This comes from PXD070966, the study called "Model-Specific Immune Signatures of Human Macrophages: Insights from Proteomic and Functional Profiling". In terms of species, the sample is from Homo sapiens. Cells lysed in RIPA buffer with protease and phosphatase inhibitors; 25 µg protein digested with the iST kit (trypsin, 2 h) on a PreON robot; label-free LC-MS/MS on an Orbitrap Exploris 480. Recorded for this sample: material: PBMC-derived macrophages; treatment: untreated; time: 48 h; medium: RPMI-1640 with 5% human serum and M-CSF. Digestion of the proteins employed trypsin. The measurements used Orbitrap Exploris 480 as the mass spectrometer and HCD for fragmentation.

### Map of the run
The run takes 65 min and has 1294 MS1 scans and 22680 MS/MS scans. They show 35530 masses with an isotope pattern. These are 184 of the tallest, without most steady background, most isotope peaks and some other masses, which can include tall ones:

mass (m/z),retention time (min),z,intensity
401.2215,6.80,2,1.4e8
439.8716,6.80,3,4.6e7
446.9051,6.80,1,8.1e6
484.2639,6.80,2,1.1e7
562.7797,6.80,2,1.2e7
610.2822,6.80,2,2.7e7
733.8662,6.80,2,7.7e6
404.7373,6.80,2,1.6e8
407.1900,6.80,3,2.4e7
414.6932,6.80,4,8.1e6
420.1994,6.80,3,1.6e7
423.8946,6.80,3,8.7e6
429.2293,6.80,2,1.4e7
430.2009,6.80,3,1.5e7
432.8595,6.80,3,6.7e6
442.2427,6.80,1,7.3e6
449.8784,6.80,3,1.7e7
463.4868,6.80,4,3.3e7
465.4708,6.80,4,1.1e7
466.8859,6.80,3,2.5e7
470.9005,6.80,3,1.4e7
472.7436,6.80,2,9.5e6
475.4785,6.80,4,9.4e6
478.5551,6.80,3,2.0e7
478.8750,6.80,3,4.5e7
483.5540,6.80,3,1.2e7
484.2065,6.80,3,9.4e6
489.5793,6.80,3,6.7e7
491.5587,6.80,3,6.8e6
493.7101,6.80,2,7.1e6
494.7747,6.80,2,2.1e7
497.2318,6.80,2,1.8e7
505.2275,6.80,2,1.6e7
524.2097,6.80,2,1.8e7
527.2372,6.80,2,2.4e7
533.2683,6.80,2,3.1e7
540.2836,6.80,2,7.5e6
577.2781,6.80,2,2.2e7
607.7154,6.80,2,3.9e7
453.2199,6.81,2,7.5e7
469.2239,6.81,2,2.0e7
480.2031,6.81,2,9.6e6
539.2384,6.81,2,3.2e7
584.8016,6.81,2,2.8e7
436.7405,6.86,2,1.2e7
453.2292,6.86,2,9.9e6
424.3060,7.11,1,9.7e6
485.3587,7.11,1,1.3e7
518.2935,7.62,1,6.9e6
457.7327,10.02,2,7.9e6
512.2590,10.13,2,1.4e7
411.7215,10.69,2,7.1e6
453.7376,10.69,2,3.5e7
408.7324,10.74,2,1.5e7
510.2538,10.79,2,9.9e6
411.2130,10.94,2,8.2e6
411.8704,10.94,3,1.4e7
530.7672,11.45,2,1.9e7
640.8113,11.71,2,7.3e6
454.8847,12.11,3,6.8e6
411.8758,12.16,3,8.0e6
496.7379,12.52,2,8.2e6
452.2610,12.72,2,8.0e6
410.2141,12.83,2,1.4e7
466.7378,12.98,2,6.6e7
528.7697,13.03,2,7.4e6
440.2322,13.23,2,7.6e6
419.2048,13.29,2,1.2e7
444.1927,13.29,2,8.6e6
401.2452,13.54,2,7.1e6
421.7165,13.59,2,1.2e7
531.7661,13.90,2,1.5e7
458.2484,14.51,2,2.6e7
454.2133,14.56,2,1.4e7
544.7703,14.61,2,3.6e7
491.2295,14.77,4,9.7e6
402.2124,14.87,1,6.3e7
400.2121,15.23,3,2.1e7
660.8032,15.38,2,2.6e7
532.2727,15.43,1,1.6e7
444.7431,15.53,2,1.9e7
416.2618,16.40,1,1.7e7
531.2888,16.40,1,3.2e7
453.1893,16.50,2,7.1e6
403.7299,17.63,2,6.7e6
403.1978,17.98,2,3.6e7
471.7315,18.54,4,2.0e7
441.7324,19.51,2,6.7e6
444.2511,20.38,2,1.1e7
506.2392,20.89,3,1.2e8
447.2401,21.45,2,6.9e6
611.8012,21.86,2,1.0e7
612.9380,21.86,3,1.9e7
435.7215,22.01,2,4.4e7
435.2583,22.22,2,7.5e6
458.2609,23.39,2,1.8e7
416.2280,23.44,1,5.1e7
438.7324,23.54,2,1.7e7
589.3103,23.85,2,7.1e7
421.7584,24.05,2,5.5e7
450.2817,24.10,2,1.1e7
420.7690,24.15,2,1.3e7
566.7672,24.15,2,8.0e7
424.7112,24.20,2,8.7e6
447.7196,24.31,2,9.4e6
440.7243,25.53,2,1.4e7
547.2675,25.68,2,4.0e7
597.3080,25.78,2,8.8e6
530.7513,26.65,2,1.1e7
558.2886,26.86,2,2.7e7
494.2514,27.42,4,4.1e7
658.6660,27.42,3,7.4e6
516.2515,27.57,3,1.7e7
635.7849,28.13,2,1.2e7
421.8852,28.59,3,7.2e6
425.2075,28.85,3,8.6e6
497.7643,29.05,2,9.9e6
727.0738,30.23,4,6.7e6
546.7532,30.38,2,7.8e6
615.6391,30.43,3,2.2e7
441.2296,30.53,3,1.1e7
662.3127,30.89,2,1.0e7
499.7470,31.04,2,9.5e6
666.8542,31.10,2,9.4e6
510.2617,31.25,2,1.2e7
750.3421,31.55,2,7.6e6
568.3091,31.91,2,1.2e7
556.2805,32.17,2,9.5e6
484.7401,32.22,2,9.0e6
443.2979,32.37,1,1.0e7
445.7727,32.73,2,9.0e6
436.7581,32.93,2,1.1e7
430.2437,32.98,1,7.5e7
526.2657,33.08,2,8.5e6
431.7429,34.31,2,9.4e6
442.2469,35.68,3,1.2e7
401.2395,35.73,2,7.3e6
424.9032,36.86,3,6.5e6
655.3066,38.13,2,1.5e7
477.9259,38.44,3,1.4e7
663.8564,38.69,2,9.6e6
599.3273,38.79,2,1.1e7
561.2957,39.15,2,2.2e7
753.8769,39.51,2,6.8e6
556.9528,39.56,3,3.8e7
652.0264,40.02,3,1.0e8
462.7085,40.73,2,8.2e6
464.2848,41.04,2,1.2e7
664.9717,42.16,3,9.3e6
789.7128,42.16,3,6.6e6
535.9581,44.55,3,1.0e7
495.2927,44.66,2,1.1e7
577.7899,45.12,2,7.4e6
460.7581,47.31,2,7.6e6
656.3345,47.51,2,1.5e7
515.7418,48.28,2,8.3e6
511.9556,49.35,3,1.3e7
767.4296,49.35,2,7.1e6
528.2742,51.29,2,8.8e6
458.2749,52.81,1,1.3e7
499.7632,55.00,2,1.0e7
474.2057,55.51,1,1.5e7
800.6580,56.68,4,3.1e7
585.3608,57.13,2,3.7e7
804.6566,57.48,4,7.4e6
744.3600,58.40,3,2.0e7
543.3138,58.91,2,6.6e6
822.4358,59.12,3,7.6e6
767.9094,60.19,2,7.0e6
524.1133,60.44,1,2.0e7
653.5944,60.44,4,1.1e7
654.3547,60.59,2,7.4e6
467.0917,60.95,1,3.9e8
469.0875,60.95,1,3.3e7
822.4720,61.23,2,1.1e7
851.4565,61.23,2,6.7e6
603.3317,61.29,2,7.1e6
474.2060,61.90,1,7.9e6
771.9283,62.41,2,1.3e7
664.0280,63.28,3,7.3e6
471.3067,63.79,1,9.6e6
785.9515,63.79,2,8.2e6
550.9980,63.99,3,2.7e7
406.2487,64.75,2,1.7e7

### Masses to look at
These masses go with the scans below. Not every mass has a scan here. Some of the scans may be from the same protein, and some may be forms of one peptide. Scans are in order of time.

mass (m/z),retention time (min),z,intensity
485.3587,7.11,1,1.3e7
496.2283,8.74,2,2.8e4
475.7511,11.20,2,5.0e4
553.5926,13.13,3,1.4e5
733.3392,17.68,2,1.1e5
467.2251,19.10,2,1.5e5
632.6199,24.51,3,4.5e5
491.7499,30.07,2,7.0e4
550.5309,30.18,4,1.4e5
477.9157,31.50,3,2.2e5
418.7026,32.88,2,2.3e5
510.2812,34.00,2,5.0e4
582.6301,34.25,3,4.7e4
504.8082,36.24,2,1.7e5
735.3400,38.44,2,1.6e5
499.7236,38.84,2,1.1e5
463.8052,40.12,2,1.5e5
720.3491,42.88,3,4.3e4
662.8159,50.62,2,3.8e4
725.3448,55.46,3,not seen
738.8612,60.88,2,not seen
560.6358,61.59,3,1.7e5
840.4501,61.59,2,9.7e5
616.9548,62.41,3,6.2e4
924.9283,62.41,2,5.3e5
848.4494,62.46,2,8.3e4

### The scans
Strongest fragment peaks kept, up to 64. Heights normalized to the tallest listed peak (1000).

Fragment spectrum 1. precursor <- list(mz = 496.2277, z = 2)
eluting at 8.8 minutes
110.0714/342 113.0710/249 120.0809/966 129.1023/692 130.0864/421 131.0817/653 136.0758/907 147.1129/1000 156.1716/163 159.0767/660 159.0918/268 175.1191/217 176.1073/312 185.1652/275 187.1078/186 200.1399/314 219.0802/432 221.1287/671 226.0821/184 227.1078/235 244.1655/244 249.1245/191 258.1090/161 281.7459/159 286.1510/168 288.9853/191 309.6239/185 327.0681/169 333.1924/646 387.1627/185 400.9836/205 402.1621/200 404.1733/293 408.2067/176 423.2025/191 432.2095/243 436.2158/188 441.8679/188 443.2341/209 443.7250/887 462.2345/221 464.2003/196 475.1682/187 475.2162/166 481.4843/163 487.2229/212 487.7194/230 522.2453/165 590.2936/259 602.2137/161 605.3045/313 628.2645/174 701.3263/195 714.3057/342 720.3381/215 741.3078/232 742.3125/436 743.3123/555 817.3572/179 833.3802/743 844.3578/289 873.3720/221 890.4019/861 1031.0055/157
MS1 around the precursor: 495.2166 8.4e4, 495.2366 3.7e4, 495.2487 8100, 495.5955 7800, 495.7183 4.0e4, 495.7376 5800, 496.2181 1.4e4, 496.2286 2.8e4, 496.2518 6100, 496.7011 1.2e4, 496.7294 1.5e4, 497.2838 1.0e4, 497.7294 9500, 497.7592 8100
Peptide matches:
1) TGNEQEWK [secure, 99%]
Interpreted peaks: 147.1129 y(1), 333.1924 y(2), 462.2345 y(3), 590.2936 y(4), 833.3802 y(6), 890.4019 y(7), 159.0767 b(2), 402.1621 b(4), 129.1023 y(1)-18, 130.0864 y(1)-17, 701.3263 y(5)-18, 873.3720 y(7)-17, 131.0817 a(2), 487.2229 parent-18(2+), 487.7194 parent-17(2+), 159.0918 Imm-W

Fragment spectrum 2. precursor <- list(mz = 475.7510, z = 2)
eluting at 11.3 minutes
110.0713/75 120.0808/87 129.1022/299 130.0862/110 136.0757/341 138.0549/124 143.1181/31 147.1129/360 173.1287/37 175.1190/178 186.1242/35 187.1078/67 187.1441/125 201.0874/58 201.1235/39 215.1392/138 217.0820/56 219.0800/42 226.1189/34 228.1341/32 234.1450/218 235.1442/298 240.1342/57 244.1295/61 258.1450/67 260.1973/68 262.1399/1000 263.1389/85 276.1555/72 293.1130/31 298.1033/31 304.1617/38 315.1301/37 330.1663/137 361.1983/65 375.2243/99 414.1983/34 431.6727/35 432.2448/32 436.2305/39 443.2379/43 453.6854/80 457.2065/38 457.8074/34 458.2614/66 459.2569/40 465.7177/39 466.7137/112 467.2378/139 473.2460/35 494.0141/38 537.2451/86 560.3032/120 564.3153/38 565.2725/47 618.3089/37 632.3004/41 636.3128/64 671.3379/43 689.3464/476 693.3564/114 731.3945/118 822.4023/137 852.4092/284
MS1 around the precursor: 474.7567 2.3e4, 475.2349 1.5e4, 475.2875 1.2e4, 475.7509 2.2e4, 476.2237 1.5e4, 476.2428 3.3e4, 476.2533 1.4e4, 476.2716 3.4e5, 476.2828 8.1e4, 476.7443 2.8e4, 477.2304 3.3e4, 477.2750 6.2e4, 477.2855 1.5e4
Peptide matches:
1) KEEFIER [probable, 90%]
Interpreted peaks: 175.1190 y(1), 304.1617 y(2), 564.3153 y(4), 693.3564 y(5), 822.4023 y(6), 258.1450 b(2), 240.1342 b(2)-18, 467.2378 parent-17(2+), 120.0808 Imm-F
Probable second peptide in the scan: VYEANVEK, 2+, precursor 476.24. Ions: 147.1129 y(1), 263.1389 b(2), 276.1555 y(2), 375.2243 y(3), 560.3032 y(5), 689.3464 y(6), 852.4092 y(7)

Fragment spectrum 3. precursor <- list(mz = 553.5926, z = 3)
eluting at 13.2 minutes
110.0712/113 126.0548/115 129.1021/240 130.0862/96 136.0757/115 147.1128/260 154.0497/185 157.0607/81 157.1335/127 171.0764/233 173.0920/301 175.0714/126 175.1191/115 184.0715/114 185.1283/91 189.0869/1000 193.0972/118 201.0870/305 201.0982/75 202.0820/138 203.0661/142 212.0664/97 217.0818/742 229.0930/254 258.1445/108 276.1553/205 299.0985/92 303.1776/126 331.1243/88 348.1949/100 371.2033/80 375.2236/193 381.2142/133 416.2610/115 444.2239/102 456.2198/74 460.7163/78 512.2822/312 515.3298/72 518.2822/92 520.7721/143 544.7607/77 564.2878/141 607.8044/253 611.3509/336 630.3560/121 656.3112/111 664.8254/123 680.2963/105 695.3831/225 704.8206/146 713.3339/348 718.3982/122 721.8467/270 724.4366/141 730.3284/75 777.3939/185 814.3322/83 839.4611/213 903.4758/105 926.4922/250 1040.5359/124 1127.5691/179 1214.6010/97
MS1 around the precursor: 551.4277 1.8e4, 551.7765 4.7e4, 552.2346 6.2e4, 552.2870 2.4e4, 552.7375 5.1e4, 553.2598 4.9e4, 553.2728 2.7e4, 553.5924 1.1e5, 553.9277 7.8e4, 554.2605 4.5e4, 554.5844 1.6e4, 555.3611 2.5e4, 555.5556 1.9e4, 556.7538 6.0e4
Peptide matches:
1) SENNSSNSDIVHVEK [secure, 99%]
Interpreted peaks: 147.1128 y(1), 276.1553 y(2), 375.2236 y(3), 512.2822 y(4), 611.3509 y(5), 724.4366 y(6), 839.4611 y(7), 926.4922 y(8), 1040.5359 y(9), 520.7721 y(9)(2+), 1127.5691 y(10), 564.2878 y(10)(2+), 1214.6010 y(11), 607.8044 y(11)(2+), 664.8254 y(12)(2+), 721.8467 y(13)(2+), 217.0818 b(2), 331.1243 b(3), 129.1021 y(1)-18, 130.0862 y(1)-17, 258.1445 y(2)-18, 656.3112 y(12)-17(2+), 713.3339 y(13)-17(2+), 189.0869 a(2), 157.0607 internal SS-18, 175.0714 internal SS, 184.0715 internal NS-18, 201.0982 internal NN-28, 202.0820 internal NS, 203.0661 internal SD, 229.0930 internal NN, 110.0712 Imm-H

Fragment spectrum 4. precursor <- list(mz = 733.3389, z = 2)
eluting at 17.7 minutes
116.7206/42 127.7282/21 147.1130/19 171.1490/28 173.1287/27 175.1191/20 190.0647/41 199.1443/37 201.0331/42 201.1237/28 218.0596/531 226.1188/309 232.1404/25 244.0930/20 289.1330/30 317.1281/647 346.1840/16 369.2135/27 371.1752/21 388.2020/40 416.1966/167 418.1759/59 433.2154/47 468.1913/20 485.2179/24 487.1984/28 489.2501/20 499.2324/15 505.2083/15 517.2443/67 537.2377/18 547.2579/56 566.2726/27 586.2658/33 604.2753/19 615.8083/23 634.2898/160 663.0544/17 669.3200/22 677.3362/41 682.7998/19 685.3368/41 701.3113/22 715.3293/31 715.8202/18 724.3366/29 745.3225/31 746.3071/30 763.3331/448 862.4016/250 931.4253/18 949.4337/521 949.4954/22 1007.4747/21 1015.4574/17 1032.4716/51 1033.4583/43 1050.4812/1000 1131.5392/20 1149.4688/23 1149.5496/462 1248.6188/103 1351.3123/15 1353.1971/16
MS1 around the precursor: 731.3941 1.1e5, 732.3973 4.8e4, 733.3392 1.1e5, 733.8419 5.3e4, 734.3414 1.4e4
Peptide matches:
1) GC[+57.0215]VVTSVESNSNGR [secure, 99%]
Interpreted peaks: 175.1191 y(1), 232.1404 y(2), 346.1840 y(3), 433.2154 y(4), 547.2579 y(5), 634.2898 y(6), 763.3331 y(7), 862.4016 y(8), 949.4337 y(9), 1050.4812 y(10), 1149.5496 y(11), 1248.6188 y(12), 218.0596 b(2), 317.1281 b(3), 416.1966 b(4), 517.2443 b(5), 604.2753 b(6), 1033.4583 b(10), 745.3225 y(7)-18, 746.3071 y(7)-17, 931.4253 y(9)-18, 1032.4716 y(10)-18, 1131.5392 y(11)-18, 566.2726 y(11)-18(2+), 615.8083 y(12)-18(2+), 499.2324 b(5)-18, 586.2658 b(6)-18, 685.3368 b(7)-18, 1015.4574 b(10)-18, 190.0647 a(2), 289.1330 a(3), 388.2020 a(4), 489.2501 a(5), 724.3366 parent-18(2+), 171.1490 internal VV-28, 173.1287 internal VT-28, 199.1443 internal VV, 201.1237 internal VT

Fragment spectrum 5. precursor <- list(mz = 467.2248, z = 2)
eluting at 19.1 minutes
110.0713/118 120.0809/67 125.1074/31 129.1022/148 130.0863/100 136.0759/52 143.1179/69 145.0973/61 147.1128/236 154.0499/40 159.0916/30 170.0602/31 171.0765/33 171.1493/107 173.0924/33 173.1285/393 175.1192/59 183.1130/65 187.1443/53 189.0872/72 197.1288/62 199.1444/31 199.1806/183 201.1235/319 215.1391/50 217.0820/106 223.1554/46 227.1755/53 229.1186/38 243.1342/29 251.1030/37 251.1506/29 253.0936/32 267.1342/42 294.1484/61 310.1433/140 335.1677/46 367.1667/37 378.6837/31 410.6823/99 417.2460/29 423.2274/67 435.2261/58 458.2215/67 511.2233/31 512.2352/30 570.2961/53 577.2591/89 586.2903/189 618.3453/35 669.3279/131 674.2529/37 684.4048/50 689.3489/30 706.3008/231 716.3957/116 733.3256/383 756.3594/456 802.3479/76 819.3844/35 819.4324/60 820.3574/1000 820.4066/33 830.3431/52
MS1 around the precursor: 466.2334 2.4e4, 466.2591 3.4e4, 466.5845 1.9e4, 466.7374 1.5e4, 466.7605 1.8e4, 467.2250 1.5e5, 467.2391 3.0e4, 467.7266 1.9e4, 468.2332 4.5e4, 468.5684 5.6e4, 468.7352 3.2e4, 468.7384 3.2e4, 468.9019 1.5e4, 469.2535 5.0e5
Peptide matches:
1) LSM[+15.9949]YLM[+31.9898]K [probable, 90%]
Interpreted peaks: 147.1128 y(1), 310.1433 y(2), 423.2274 y(3), 586.2903 y(4), 733.3256 y(5), 367.1667 y(5)(2+), 820.3574 y(6), 410.6823 y(6)(2+), 201.1235 b(2), 511.2233 b(4), 129.1022 y(1)-18, 130.0863 y(1)-17, 669.3279 y(5)-64, 335.1677 y(5)-64(2+), 756.3594 y(6)-64, 802.3479 y(6)-18, 378.6837 y(6)-64(2+), 183.1130 b(2)-18, 173.1285 a(2), 435.2261 parent-64(2+), 458.2215 parent-18(2+), 136.0759 Imm-Y

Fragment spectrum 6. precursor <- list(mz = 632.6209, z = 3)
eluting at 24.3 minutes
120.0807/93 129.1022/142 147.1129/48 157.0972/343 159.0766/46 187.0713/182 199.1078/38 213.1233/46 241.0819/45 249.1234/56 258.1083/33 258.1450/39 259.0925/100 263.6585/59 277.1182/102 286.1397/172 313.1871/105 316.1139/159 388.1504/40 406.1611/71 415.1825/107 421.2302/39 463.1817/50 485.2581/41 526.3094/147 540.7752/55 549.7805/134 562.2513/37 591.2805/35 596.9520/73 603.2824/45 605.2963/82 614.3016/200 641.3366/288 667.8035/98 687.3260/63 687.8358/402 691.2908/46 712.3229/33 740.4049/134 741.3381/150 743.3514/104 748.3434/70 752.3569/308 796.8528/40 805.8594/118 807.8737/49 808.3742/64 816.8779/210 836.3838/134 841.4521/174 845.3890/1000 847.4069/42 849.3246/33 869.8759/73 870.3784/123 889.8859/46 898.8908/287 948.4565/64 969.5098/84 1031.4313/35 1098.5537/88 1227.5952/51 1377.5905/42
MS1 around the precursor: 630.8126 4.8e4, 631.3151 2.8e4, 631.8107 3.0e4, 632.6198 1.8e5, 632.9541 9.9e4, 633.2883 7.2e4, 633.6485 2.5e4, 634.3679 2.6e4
Peptide matches:
1) VGEEFEEQTVDGRP[+15.9949]C[+57.0215]K [favoured, 70%]
Interpreted peaks: 147.1129 y(1), 748.3434 y(6), 847.4069 y(7), 948.4565 y(8), 603.2824 y(10)(2+), 667.8035 y(11)(2+), 741.3381 y(12)(2+), 805.8594 y(13)(2+), 870.3784 y(14)(2+), 898.8908 y(15)(2+), 157.0972 b(2), 286.1397 b(3), 415.1825 b(4), 562.2513 b(5), 691.2908 b(6), 796.8528 y(13)-18(2+), 889.8859 y(15)-18(2+), 1031.4313 b(9)-18, 129.1022 a(2), 258.1450 a(3), 316.1139 internal GEE, 388.1504 internal EEF-18, 406.1611 internal EEF, 463.1817 internal GEEF, 120.0807 Imm-F

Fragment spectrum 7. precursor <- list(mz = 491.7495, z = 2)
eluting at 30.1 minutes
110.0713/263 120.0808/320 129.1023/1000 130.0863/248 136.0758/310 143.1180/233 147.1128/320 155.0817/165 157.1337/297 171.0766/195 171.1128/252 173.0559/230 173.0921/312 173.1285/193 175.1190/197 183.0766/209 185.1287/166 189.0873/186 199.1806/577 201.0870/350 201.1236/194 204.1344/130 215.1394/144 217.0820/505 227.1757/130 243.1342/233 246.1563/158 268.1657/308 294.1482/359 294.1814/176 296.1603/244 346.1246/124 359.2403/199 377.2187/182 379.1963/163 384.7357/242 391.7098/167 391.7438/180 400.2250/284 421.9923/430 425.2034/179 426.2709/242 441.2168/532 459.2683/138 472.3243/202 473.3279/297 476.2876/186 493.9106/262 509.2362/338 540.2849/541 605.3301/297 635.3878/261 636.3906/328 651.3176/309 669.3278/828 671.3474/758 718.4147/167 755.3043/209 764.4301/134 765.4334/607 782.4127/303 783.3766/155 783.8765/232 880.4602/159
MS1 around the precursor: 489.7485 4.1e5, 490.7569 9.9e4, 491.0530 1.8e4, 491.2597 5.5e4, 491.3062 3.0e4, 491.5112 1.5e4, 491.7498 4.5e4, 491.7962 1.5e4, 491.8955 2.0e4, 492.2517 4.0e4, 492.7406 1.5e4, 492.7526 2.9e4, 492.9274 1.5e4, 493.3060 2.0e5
Peptide matches:
1) EAIEVFM[+15.9949]K [secure, 99%]
Interpreted peaks: 147.1128 y(1), 294.1482 y(2), 441.2168 y(3), 540.2849 y(4), 669.3278 y(5), 782.4127 y(6), 391.7098 y(6)(2+), 201.0870 b(2), 129.1023 y(1)-18, 130.0863 y(1)-17, 377.2187 y(3)-64, 476.2876 y(4)-64, 605.3301 y(5)-64, 651.3176 y(5)-18, 718.4147 y(6)-64, 183.0766 b(2)-18, 296.1603 b(3)-18, 425.2034 b(4)-18, 173.0921 a(2), 120.0808 Imm-F

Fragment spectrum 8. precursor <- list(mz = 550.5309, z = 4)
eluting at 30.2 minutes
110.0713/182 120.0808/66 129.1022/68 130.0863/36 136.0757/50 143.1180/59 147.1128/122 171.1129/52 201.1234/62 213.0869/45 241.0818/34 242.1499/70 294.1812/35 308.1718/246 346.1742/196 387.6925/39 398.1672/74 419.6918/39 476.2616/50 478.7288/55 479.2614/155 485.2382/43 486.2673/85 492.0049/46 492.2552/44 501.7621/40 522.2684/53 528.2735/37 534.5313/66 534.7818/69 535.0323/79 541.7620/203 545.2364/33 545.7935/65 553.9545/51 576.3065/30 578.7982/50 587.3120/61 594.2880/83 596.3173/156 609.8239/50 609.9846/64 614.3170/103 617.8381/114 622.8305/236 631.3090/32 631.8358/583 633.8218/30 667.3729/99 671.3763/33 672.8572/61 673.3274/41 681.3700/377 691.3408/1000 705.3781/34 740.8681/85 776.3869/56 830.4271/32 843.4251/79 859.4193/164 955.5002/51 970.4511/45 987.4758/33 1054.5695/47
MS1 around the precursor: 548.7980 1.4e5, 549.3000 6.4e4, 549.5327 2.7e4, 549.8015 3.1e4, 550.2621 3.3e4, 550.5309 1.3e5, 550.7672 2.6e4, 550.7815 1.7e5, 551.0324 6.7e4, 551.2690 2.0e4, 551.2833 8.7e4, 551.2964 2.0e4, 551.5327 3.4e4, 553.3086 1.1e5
Peptide matches:
1) IGHPAPNFK[+57.0215]ATAVM[+15.9949]PDGQFK [favoured, 70%]
Interpreted peaks: 147.1128 y(1), 294.1812 y(2), 479.2614 y(4), 594.2880 y(5), 691.3408 y(6), 346.1742 y(6)(2+), 419.6918 y(7)(2+), 171.1129 b(2), 308.1718 b(3), 476.2616 b(5), 545.7935 b(10)(2+), 596.3173 b(11)(2+), 631.8358 b(12)(2+), 681.3700 b(13)(2+), 129.1022 y(1)-18, 130.0863 y(1)-17, 673.3274 y(6)-18, 387.6925 y(7)-64(2+), 501.7621 b(9)-17(2+), 587.3120 b(11)-18(2+), 622.8305 b(12)-18(2+), 672.8572 b(13)-17(2+), 143.1180 a(2), 534.5313 parent-64(4+), 213.0869 internal PD, 398.1672 internal PDGQ, 545.2364 internal PDGQF, 110.0713 Imm-H, 120.0808 Imm-F, 534.7818 parent-64(4+) iso1, 535.0323 parent-64(4+) iso2

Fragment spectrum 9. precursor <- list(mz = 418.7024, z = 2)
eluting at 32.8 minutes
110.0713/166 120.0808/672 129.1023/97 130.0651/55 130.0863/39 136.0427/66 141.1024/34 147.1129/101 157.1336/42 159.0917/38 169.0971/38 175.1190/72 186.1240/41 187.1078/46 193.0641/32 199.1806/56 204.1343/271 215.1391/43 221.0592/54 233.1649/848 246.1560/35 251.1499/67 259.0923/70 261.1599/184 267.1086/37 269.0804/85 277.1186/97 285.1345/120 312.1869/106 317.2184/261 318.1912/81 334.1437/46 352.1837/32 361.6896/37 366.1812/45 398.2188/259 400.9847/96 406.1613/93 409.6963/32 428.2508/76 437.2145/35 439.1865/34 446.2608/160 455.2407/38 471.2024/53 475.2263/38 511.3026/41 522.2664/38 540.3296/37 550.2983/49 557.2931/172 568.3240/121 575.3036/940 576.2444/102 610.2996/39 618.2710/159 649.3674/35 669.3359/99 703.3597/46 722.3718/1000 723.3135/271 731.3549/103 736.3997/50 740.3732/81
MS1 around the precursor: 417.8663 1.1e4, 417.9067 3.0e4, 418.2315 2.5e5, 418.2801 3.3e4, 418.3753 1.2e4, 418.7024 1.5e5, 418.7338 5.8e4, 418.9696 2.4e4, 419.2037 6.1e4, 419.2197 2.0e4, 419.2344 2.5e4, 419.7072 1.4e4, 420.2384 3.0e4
Peptide matches:
1) LFHLGM[+31.9898]S [probable, 90%]
Interpreted peaks: 269.0804 y(2), 439.1865 y(4), 576.2444 y(5), 723.3135 y(6), 261.1599 b(2), 398.2188 b(3), 511.3026 b(4), 568.3240 b(5), 731.3549 b(6), 366.1812 b(6)(2+), 233.1649 a(2), 540.3296 a(5), 703.3597 a(6), 409.6963 parent-18(2+), 334.1437 internal LGM[+31.9898], 455.2407 internal FHLG, 471.2024 internal HLGM[+31.9898], 110.0713 Imm-H, 120.0808 Imm-F

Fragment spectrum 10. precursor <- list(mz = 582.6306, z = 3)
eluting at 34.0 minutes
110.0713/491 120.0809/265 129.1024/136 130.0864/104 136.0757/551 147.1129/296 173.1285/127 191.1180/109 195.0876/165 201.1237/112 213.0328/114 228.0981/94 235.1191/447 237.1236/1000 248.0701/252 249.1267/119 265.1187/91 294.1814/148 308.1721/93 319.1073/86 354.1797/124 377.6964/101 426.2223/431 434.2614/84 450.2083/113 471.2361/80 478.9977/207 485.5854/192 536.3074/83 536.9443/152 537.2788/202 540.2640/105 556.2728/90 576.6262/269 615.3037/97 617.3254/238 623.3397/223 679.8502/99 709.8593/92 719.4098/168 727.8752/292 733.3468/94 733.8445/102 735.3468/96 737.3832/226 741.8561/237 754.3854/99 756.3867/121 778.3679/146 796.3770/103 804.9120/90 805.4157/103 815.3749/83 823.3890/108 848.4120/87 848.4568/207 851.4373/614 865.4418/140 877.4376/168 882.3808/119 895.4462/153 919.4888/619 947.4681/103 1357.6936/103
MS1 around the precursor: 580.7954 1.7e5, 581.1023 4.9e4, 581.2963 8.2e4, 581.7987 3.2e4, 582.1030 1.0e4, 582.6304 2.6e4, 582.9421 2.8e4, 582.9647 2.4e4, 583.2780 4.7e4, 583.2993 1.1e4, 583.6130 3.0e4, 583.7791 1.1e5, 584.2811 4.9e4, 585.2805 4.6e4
Peptide matches:
1) HPGPPFYVPHAEIER [secure, 99%]
Interpreted peaks: 617.3254 y(5), 754.3854 y(6), 377.6964 y(6)(2+), 851.4373 y(7), 426.2223 y(7)(2+), 1357.6936 y(11), 727.8752 y(12)(2+), 485.5854 y(12)(3+), 756.3867 y(13)(2+), 804.9120 y(14)(2+), 536.9443 y(14)(3+), 235.1191 b(2), 796.3770 b(7), 895.4462 b(8), 615.3037 b(6)-18, 778.3679 b(7)-18, 877.4376 b(8)-18, 556.2728 b(10)-18(2+), 576.6262 parent-18(3+), 110.0713 Imm-H, 120.0809 Imm-F, 136.0757 Imm-Y, 537.2788 y(14)(3+) iso1, 805.4157 y(14)(2+) iso1
Probable second peptide in the scan: TYGHLYM[+15.9949]QNSELFK, 3+, precursor 582.94. Ions: 147.1129 y(1), 265.1187 b(2), 294.1814 y(2), 536.3074 y(4), 623.3397 y(5), 735.3468 b(6), 737.3832 y(6), 865.4418 y(7), 882.3808 b(7)

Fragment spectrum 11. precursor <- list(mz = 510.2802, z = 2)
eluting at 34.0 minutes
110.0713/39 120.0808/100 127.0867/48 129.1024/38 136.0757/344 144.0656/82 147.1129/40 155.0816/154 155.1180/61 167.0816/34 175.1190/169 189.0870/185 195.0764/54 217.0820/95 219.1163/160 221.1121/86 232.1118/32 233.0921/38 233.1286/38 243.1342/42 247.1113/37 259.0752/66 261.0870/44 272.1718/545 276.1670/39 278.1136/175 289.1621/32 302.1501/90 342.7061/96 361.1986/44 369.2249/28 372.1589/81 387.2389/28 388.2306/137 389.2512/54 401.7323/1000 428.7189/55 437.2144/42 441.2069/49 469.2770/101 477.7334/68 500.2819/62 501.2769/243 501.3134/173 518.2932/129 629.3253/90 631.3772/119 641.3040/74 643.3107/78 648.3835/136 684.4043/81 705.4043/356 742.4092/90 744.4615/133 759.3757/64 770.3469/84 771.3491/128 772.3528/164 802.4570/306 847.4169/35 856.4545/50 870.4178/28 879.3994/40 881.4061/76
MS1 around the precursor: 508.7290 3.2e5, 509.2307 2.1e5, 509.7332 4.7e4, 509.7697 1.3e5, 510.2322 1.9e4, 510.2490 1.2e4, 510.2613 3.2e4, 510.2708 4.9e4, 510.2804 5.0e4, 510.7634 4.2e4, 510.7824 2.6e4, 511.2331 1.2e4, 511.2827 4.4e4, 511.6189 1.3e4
Peptide matches:
1) QM[+15.9949]LLELTR [probable, 90%]
Interpreted peaks: 175.1190 y(1), 276.1670 y(2), 389.2512 y(3), 518.2932 y(4), 631.3772 y(5), 744.4615 y(6), 500.2819 y(4)-18, 259.0752 b(2)-17, 372.1589 b(3)-17, 501.2769 parent-18(2+)
Probable second peptide in the scan: DTPGFIVNR, 2+, precursor 509.77. Ions: 217.0820 b(2), 289.1621 y(2), 388.2306 y(3), 501.3134 y(4), 648.3835 y(5), 705.4043 y(6), 802.4570 y(7)

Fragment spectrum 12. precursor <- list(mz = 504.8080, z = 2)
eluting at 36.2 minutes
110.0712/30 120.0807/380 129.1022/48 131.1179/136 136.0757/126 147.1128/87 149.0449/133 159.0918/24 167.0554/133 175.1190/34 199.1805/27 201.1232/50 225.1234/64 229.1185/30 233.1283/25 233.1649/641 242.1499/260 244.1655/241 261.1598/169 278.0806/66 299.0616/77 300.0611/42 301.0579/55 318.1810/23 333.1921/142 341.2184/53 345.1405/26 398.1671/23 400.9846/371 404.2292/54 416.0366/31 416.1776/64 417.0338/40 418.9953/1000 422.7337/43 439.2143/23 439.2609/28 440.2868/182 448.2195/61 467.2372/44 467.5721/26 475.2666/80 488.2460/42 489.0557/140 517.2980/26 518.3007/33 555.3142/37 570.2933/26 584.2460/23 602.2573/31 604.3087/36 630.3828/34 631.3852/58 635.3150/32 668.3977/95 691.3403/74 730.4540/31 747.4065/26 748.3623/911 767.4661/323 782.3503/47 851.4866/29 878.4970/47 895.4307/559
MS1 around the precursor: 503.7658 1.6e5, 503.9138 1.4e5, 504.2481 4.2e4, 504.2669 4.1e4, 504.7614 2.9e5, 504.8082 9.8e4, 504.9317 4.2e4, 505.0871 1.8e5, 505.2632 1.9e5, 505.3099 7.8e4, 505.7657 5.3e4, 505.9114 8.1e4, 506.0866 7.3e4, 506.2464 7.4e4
Peptide matches:
1) LQVLDPVPK [secure, 99%]
Interpreted peaks: 147.1128 y(1), 244.1655 y(2), 440.2868 y(4), 555.3142 y(5), 668.3977 y(6), 767.4661 y(7), 242.1499 b(2), 341.2184 b(3), 129.1022 y(1)-18, 878.4970 y(8)-17, 439.2609 y(8)-18(2+), 225.1234 b(2)-17

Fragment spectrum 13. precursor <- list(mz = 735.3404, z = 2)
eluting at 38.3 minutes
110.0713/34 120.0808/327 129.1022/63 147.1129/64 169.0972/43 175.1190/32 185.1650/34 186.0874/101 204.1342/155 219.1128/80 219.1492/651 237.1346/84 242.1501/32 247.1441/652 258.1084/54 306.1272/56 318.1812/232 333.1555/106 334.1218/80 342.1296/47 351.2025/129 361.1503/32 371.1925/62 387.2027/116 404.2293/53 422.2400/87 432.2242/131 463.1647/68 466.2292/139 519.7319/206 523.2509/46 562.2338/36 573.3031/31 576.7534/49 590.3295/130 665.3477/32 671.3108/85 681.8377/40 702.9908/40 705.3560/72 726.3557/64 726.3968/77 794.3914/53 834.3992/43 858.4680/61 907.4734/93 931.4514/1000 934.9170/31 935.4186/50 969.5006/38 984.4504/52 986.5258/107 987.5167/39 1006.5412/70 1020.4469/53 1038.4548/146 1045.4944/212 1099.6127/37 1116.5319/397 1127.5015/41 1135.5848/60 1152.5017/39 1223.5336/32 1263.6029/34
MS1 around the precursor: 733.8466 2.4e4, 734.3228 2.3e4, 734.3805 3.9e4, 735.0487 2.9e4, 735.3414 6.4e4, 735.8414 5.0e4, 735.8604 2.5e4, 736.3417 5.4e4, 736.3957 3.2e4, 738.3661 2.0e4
Peptide matches:
1) VFANP[+15.9949]EDC[+57.0215]VAFGK [favoured, 70%]
Interpreted peaks: 147.1129 y(1), 204.1342 y(2), 351.2025 y(3), 422.2400 y(4), 1038.4548 y(9), 519.7319 y(9)(2+), 1152.5017 y(10), 576.7534 y(10)(2+), 1223.5336 y(11), 247.1441 b(2), 318.1812 b(3), 432.2242 b(4), 129.1022 y(1)-18, 404.2293 y(4)-18, 1020.4469 y(9)-18, 219.1492 a(2), 186.0874 internal AN, 219.1128 internal FA, 333.1555 internal FAN, 120.0808 Imm-F

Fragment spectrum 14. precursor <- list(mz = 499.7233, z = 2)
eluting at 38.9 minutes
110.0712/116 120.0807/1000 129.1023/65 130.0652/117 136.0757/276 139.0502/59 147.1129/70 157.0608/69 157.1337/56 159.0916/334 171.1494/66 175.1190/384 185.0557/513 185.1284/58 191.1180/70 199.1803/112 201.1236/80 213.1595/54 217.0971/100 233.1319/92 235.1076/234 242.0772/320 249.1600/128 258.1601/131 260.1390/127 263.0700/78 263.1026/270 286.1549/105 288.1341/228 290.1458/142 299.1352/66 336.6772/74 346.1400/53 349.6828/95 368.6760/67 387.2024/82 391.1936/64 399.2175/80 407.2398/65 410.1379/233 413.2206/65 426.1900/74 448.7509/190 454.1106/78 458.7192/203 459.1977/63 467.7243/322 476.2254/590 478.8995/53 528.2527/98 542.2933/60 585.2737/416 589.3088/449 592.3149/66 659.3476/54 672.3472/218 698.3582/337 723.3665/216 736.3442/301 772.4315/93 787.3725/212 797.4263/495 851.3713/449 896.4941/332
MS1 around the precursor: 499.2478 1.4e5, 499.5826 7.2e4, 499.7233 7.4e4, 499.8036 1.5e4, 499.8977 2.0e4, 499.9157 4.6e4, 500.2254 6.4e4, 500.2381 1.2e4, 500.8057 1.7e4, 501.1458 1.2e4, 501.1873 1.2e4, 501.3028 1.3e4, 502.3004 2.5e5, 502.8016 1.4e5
Peptide matches:
1) FDM[+15.9949]IWDR [secure, 99%]
Interpreted peaks: 175.1190 y(1), 290.1458 y(2), 476.2254 y(3), 589.3088 y(4), 736.3442 y(5), 368.6760 y(5)(2+), 851.3713 y(6), 426.1900 y(6)(2+), 263.1026 b(2), 410.1379 b(3), 459.1977 y(3)-17, 286.1549 y(4)-18(2+), 672.3472 y(5)-64, 336.6772 y(5)-64(2+), 787.3725 y(6)-64, 346.1400 b(3)-64, 235.1076 a(2), 467.7243 parent-64(2+), 120.0807 Imm-F, 159.0916 Imm-W

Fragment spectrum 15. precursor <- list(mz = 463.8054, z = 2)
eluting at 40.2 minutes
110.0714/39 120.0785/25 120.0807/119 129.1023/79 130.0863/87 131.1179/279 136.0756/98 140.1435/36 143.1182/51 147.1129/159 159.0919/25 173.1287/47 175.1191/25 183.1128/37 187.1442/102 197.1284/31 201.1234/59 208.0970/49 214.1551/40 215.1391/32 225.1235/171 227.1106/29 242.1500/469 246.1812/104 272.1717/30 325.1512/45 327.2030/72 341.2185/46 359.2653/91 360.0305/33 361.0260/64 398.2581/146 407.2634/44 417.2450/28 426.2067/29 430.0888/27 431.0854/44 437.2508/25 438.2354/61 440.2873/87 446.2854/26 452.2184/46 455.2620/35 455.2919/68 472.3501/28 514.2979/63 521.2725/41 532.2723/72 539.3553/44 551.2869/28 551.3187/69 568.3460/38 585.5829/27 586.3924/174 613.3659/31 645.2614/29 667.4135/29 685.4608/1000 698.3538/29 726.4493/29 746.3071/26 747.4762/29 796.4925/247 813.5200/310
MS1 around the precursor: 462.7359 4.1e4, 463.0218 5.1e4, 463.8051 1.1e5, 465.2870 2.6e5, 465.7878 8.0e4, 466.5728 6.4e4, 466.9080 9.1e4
Peptide matches:
1) LQVNLLVK [secure, 99%]
Interpreted peaks: 147.1129 y(1), 246.1812 y(2), 359.2653 y(3), 472.3501 y(4), 586.3924 y(5), 685.4608 y(6), 813.5200 y(7), 407.2634 y(7)(2+), 242.1500 b(2), 341.2185 b(3), 455.2620 b(4), 568.3460 b(5), 129.1023 y(1)-18, 130.0863 y(1)-17, 796.4925 y(7)-17, 225.1235 b(2)-17, 437.2508 b(4)-18, 438.2354 b(4)-17, 551.3187 b(5)-17, 214.1551 a(2), 455.2919 parent-17(2+), 327.2030 internal VNL, 440.2873 internal VNLL

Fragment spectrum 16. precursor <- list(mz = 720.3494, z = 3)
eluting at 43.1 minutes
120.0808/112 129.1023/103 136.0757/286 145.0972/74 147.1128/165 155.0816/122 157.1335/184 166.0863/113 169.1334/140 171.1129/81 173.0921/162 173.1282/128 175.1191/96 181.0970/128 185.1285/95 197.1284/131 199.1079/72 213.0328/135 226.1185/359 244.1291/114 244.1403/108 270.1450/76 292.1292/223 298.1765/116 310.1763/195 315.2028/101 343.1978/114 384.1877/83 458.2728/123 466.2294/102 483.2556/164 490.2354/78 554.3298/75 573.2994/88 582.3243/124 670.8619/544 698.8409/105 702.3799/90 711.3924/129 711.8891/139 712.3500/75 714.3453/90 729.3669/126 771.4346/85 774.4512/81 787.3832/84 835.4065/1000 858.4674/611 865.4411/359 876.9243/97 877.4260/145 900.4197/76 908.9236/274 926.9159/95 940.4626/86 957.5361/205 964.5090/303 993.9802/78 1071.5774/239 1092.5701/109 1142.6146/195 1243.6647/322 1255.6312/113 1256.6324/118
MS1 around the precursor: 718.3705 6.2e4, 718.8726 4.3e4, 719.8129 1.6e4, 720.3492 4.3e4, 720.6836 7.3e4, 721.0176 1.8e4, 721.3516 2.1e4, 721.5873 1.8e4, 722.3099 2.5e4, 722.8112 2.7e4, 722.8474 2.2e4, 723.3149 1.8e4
Peptide matches:
1) ATAVM[+15.9949]PDGQFK[+57.0215]DISLSDYK [favoured, 70%]
Interpreted peaks: 147.1128 y(1), 310.1763 y(2), 712.3500 y(6), 940.4626 y(8), 729.3669 y(12)(2+), 835.4065 y(14)(2+), 908.9236 y(15)(2+), 993.9802 y(17)(2+), 173.0921 b(2), 244.1291 b(3), 343.1978 b(4), 490.2354 b(5), 129.1023 y(1)-18, 1255.6312 y(10)-17, 876.9243 y(15)-64(2+), 900.4197 y(15)-17(2+), 155.0816 b(2)-18, 226.1185 b(3)-18, 145.0972 a(2), 315.2028 a(4), 714.3453 parent-18(3+), 120.0808 Imm-F, 136.0757 Imm-Y, 877.4260 y(15)-64(2+) iso1, 1256.6324 y(10)-17 iso1

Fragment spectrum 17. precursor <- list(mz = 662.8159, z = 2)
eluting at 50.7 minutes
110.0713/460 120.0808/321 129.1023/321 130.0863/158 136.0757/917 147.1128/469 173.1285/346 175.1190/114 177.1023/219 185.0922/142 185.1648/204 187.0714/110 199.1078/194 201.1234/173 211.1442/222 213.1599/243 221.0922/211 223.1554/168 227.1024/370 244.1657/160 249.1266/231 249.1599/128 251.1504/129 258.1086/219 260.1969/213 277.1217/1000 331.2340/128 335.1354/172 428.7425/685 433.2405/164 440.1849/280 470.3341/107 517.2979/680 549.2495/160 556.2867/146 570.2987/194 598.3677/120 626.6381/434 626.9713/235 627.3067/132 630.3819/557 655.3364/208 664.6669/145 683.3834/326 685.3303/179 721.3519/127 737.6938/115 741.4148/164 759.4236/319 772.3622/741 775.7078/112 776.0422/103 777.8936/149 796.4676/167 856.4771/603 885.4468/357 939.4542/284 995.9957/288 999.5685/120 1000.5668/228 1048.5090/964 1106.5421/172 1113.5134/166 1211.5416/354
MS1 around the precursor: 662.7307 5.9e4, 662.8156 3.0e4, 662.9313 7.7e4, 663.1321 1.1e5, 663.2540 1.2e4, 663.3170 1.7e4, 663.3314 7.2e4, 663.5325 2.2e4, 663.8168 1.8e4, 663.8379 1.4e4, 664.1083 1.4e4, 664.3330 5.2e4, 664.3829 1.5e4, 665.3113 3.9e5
Peptide matches:
1) IM[+31.9898]YLSEAYFR [probable, 90%]
Interpreted peaks: 175.1190 y(1), 556.2867 y(4), 685.3303 y(5), 772.3622 y(6), 885.4468 y(7), 1048.5090 y(8), 1211.5416 y(9), 277.1217 b(2), 440.1849 b(3), 249.1266 a(2), 120.0808 Imm-F, 136.0757 Imm-Y

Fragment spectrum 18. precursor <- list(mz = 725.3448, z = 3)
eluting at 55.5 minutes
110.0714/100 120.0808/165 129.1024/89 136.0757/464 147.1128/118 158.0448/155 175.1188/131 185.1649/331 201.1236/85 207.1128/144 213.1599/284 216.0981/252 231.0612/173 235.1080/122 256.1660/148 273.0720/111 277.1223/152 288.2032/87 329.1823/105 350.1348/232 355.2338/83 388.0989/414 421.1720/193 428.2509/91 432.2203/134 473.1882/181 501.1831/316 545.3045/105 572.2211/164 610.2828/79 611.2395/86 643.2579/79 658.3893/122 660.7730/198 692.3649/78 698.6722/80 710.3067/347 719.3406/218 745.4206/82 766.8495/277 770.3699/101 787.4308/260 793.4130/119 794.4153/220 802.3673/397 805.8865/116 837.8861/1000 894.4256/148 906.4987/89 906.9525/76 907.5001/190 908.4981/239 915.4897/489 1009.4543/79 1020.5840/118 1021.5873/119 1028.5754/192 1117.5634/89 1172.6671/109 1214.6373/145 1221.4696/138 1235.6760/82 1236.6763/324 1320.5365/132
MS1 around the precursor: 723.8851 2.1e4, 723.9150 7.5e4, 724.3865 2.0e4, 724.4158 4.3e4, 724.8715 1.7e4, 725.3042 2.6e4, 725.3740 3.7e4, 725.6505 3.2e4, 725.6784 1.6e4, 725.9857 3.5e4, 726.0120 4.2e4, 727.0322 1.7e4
Peptide matches:
1) QSM[+15.9949]DESLHLGWELEQISR [uncertain, 60%]
Interpreted peaks: 175.1188 y(1), 745.4206 y(6), 1117.5634 y(9), 216.0981 b(2), 719.3406 parent-18(3+), 110.0714 Imm-H

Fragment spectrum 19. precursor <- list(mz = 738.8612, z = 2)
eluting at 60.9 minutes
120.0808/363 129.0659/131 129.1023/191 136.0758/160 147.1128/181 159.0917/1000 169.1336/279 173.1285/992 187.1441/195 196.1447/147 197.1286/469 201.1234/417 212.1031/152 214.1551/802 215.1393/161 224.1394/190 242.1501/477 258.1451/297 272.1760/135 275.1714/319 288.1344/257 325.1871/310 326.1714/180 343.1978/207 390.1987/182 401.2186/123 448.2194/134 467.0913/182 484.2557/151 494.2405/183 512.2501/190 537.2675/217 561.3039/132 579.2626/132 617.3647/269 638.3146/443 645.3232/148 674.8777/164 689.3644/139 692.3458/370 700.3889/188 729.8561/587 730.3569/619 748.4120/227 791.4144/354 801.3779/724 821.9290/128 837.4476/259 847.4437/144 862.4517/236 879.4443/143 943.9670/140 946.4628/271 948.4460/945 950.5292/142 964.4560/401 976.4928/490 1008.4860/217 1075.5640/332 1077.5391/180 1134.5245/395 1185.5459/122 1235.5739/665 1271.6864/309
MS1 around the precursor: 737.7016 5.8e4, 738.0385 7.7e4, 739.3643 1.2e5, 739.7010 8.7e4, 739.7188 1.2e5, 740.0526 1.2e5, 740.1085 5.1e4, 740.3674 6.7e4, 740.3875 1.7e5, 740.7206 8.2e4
Peptide matches:
1) QLTWFYTFDQK [secure, 99%]
Interpreted peaks: 147.1128 y(1), 275.1714 y(2), 390.1987 y(3), 537.2675 y(4), 638.3146 y(5), 801.3779 y(6), 948.4460 y(7), 1134.5245 y(8), 1235.5739 y(9), 242.1501 b(2), 343.1978 b(3), 129.1023 y(1)-18, 258.1451 y(2)-17, 224.1394 b(2)-18, 325.1871 b(3)-18, 326.1714 b(3)-17, 512.2501 b(4)-17, 214.1551 a(2), 729.8561 parent-18(2+), 187.1441 internal LT-28, 197.1286 internal LT-18, 215.1393 internal LT, 288.1344 internal TW, 401.2186 internal LTW, 120.0808 Imm-F, 136.0758 Imm-Y, 159.0917 Imm-W, 730.3569 parent-18(2+) iso1
Probable second peptide in the scan: ASAFALQEQPVVNAVIDDTTK, 3+, precursor 739.72. Ions: 448.2194 b(5), 561.3039 b(6), 579.2626 y(5), 689.3644 b(7), 692.3458 y(6), 791.4144 y(7), 862.4517 y(8), 946.4628 b(9), 976.4928 y(9), 1075.5640 y(10), 1271.6864 y(12)

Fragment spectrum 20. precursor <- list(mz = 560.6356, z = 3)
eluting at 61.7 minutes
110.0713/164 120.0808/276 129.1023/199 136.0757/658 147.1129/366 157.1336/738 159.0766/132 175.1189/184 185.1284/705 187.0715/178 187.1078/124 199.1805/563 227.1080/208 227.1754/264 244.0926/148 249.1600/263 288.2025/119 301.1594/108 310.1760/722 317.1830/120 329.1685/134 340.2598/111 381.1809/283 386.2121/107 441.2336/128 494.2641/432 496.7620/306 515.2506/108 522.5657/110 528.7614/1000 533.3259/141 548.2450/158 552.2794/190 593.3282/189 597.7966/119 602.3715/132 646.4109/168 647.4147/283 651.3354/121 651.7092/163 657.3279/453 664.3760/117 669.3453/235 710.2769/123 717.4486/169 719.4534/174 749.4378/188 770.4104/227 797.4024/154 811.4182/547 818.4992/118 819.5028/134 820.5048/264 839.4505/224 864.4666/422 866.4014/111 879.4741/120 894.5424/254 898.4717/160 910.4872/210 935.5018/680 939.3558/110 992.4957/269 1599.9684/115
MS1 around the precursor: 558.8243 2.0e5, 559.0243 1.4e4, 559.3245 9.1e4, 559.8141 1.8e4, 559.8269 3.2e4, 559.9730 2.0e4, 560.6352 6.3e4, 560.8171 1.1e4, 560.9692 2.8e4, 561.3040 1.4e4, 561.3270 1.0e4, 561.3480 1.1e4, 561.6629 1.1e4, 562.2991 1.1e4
Peptide matches:
1) LPETIDLGALYLSM[+15.9949]K [secure, 99%]
Interpreted peaks: 147.1129 y(1), 381.1809 y(3), 494.2641 y(4), 657.3279 y(5), 329.1685 y(5)(2+), 770.4104 y(6), 898.4717 y(8), 441.2336 b(4), 669.3453 b(6), 839.4505 b(8), 910.4872 b(9), 129.1023 y(1)-18, 317.1830 y(3)-64, 593.3282 y(5)-64, 651.3354 b(6)-18, 136.0757 Imm-Y

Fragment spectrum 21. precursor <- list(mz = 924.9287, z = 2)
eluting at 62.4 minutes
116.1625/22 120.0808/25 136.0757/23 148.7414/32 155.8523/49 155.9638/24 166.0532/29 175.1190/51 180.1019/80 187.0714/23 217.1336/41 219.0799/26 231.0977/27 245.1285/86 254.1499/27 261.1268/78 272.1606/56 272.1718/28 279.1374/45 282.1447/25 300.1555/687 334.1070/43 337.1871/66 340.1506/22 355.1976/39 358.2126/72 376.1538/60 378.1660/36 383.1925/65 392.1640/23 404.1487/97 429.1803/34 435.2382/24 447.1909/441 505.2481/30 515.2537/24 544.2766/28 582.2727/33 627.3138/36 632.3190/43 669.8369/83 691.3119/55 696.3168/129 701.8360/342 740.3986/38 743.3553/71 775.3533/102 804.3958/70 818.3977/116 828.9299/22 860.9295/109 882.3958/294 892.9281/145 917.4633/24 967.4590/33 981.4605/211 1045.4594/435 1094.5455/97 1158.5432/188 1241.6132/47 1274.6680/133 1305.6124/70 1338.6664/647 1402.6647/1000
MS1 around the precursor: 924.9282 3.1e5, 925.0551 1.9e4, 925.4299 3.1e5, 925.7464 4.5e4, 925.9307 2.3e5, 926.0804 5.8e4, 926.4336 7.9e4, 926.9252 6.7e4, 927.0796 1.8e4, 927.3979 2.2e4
Peptide matches:
1) ADLM[+15.9949]PFLYWNMM[+31.9898]LR [uncertain, 45%]
2) ADLM[+15.9949]PFLYWNM[+31.9898]MLR [uncertain, 45%]
Localization is not certain.
Interpreted peaks (top candidate): 175.1190 y(1), 582.2727 y(4), 696.3168 y(5), 882.3958 y(6), 1045.4594 y(7), 1158.5432 y(8), 1305.6124 y(9), 1402.6647 y(10), 701.8360 y(10)(2+), 775.3533 y(11)(2+), 187.0714 b(2), 300.1555 b(3), 447.1909 b(4), 691.3119 b(6), 804.3958 b(7), 967.4590 b(8), 743.3553 y(11)-64(2+), 282.1447 b(3)-18, 383.1925 b(4)-64, 429.1803 b(4)-18, 627.3138 b(6)-64, 740.3986 b(7)-64, 272.1606 a(3), 892.9281 parent-64(2+), 217.1336 internal PF-28, 245.1285 internal PF, 261.1268 internal LM[+15.9949], 358.2126 internal PFL, 376.1538 internal DLM[+15.9949], 392.1640 internal M[+15.9949]PF, 505.2481 internal LM[+15.9949]PF, 120.0808 Imm-F, 136.0757 Imm-Y

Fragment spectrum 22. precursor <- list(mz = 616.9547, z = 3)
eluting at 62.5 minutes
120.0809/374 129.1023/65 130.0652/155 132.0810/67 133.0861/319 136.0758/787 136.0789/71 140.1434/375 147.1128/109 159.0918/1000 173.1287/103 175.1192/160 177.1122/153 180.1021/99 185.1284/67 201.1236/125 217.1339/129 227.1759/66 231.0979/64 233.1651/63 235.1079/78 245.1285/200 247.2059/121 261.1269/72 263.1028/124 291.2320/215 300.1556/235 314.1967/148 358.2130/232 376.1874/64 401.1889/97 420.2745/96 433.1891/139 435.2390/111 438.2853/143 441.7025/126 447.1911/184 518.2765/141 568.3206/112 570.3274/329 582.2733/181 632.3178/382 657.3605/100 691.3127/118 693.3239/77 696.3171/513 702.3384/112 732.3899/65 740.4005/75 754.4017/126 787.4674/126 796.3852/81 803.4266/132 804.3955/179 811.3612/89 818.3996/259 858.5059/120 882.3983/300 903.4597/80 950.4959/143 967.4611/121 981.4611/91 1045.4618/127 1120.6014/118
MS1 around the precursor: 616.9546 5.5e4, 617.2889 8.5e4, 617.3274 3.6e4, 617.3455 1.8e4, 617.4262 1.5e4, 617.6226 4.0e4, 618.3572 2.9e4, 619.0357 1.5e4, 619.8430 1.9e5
Peptide matches:
1) ADLM[+15.9949]PFLYWNMM[+31.9898]LR [uncertain, 50%]
2) ADLM[+15.9949]PFLYWNM[+31.9898]MLR [outside chance, 35%]
Localization is not certain.
Interpreted peaks (top candidate): 175.1192 y(1), 582.2733 y(4), 696.3171 y(5), 882.3983 y(6), 441.7025 y(6)(2+), 1045.4618 y(7), 300.1556 b(3), 447.1911 b(4), 691.3127 b(6), 804.3955 b(7), 967.4611 b(8), 433.1891 y(6)-17(2+), 693.3239 y(10)-17(2+), 740.4005 b(7)-64, 903.4597 b(8)-64, 217.1339 internal PF-28, 245.1285 internal PF, 261.1269 internal LM[+15.9949], 358.2130 internal PFL, 120.0809 Imm-F, 136.0758 Imm-Y, 159.0918 Imm-W

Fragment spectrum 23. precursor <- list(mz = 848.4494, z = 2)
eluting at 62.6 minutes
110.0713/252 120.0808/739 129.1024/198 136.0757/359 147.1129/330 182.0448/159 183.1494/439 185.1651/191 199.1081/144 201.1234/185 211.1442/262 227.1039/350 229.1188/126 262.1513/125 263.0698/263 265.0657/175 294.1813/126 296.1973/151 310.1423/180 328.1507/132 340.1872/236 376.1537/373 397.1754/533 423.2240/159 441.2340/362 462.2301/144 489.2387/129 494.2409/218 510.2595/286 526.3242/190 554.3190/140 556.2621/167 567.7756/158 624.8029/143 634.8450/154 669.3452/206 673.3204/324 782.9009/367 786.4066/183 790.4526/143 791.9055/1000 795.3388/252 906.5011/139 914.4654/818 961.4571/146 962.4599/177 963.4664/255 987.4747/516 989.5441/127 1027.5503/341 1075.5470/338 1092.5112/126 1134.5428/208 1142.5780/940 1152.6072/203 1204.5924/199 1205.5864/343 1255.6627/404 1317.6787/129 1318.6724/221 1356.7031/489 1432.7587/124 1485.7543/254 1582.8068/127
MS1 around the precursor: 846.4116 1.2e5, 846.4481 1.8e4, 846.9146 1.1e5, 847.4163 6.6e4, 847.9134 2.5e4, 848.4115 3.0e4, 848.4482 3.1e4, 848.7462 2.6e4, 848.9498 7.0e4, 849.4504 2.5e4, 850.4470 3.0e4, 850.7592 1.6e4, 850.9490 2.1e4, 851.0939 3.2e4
Relative to scan 20, this peptide measures about 16.00 Da heavier. The peaks in common include that scan's b(4), b(6) and y(1). Moved by the same mass: scan 20's y(3) to 397.1754, y(4) to 510.2595, y(5) to 673.3204, y(6) to 786.4066, y(8) to 914.4654.
Peptide matches:
1) LPETIDLGALYLSM[+31.9898]K [probable, 90%]
Interpreted peaks: 147.1129 y(1), 310.1423 y(2), 397.1754 y(3), 510.2595 y(4), 673.3204 y(5), 786.4066 y(6), 914.4654 y(8), 1027.5503 y(9), 1142.5780 y(10), 1255.6627 y(11), 1356.7031 y(12), 1485.7543 y(13), 1582.8068 y(14), 791.9055 y(14)(2+), 211.1442 b(2), 340.1872 b(3), 441.2340 b(4), 554.3190 b(5), 669.3452 b(6), 129.1024 y(1)-18, 782.9009 y(14)-18(2+), 423.2240 b(4)-18, 183.1494 a(2), 526.3242 a(5), 199.1081 internal PE-28, 201.1234 internal LS, 227.1039 internal PE, 229.1188 internal ID, 328.1507 internal PET, 556.2621 internal PETID, 136.0757 Imm-Y

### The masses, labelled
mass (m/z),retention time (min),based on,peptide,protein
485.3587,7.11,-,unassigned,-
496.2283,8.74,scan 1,TGNEQEWK,CD48
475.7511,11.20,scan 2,KEEFIER,CCDC88A (or a close relative)
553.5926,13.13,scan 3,SENNSSNSDIVHVEK,BCL2L13
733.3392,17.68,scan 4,GC[+57.0215]VVTSVESNSNGR,PLEK
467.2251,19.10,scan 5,LSM[+15.9949]YLM[+31.9898]K,SQOR
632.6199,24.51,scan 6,VGEEFEEQTVDGRP[+15.9949]C[+57.0215]K (uncertain),"CRABP2, if the peptide is right"
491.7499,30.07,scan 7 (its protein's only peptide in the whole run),EAIEVFM[+15.9949]K,GBP5 (or a close relative) (rests on one peptide)
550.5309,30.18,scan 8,IGHPAPNFK[+57.0215]ATAVM[+15.9949]PDGQFK (uncertain),"PRDX1, if the peptide is right"
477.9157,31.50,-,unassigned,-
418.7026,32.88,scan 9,LFHLGM[+31.9898]S,SQOR
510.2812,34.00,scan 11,QM[+15.9949]LLELTR,BCL2L13
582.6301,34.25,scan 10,HPGPPFYVPHAEIER,TPMT
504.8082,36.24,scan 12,LQVLDPVPK,CD48
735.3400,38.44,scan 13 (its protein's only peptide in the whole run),VFANP[+15.9949]EDC[+57.0215]VAFGK (uncertain),"MGST1, if the peptide is right (rests on one peptide)"
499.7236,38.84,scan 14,FDM[+15.9949]IWDR,TPMT
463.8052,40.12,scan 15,LQVNLLVK,CD36
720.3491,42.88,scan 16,ATAVM[+15.9949]PDGQFK[+57.0215]DISLSDYK (uncertain),"PRDX1, if the peptide is right"
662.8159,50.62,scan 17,IM[+31.9898]YLSEAYFR,SQOR
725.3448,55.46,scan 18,QSM[+15.9949]DESLHLGWELEQISR (uncertain),"CCDC88A, if the peptide is right"
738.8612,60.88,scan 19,QLTWFYTFDQK,CD48
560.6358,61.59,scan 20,LPETIDLGALYLSM[+15.9949]K,PLEK
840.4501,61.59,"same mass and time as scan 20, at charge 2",LPETIDLGALYLSM[+15.9949]K,PLEK
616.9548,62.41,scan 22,ADLM[+15.9949]PFLYWNMM[+31.9898]LR (site uncertain),SQOR
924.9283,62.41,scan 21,ADLM[+15.9949]PFLYWNMM[+31.9898]LR (site uncertain),SQOR
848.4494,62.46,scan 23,LPETIDLGALYLSM[+31.9898]K,PLEK

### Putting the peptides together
- Scans 1, 12 and 19: 3 peptides of CD48 antigen (CD48, P09326). These scans cover residues 55-65, 115-122 and 125-133 of its 243 residues.
- Scans 3 and 11: 2 peptides of Bcl-2-like protein 13 (BCL2L13, Q9BXK5). These scans cover residues 162-169 and 298-312 of its 485 residues.
- Scans 4, 20 and 23: 2 peptides of Pleckstrin (PLEK, P08567). These scans cover residues 120-134 and 294-307 of its 350 residues.
- Scans 5, 9, 17, 21 and 22: 4 peptides of Sulfide:quinone oxidoreductase, mitochondrial (SQOR, Q9Y6N5). These scans cover residues 208-217, 412-432 and 444-450 of its 450 residues.
- Scans 10 and 14: 2 peptides of Thiopurine S-methyltransferase (TPMT, P51580). These scans cover residues 146-152 and 192-206 of its 245 residues.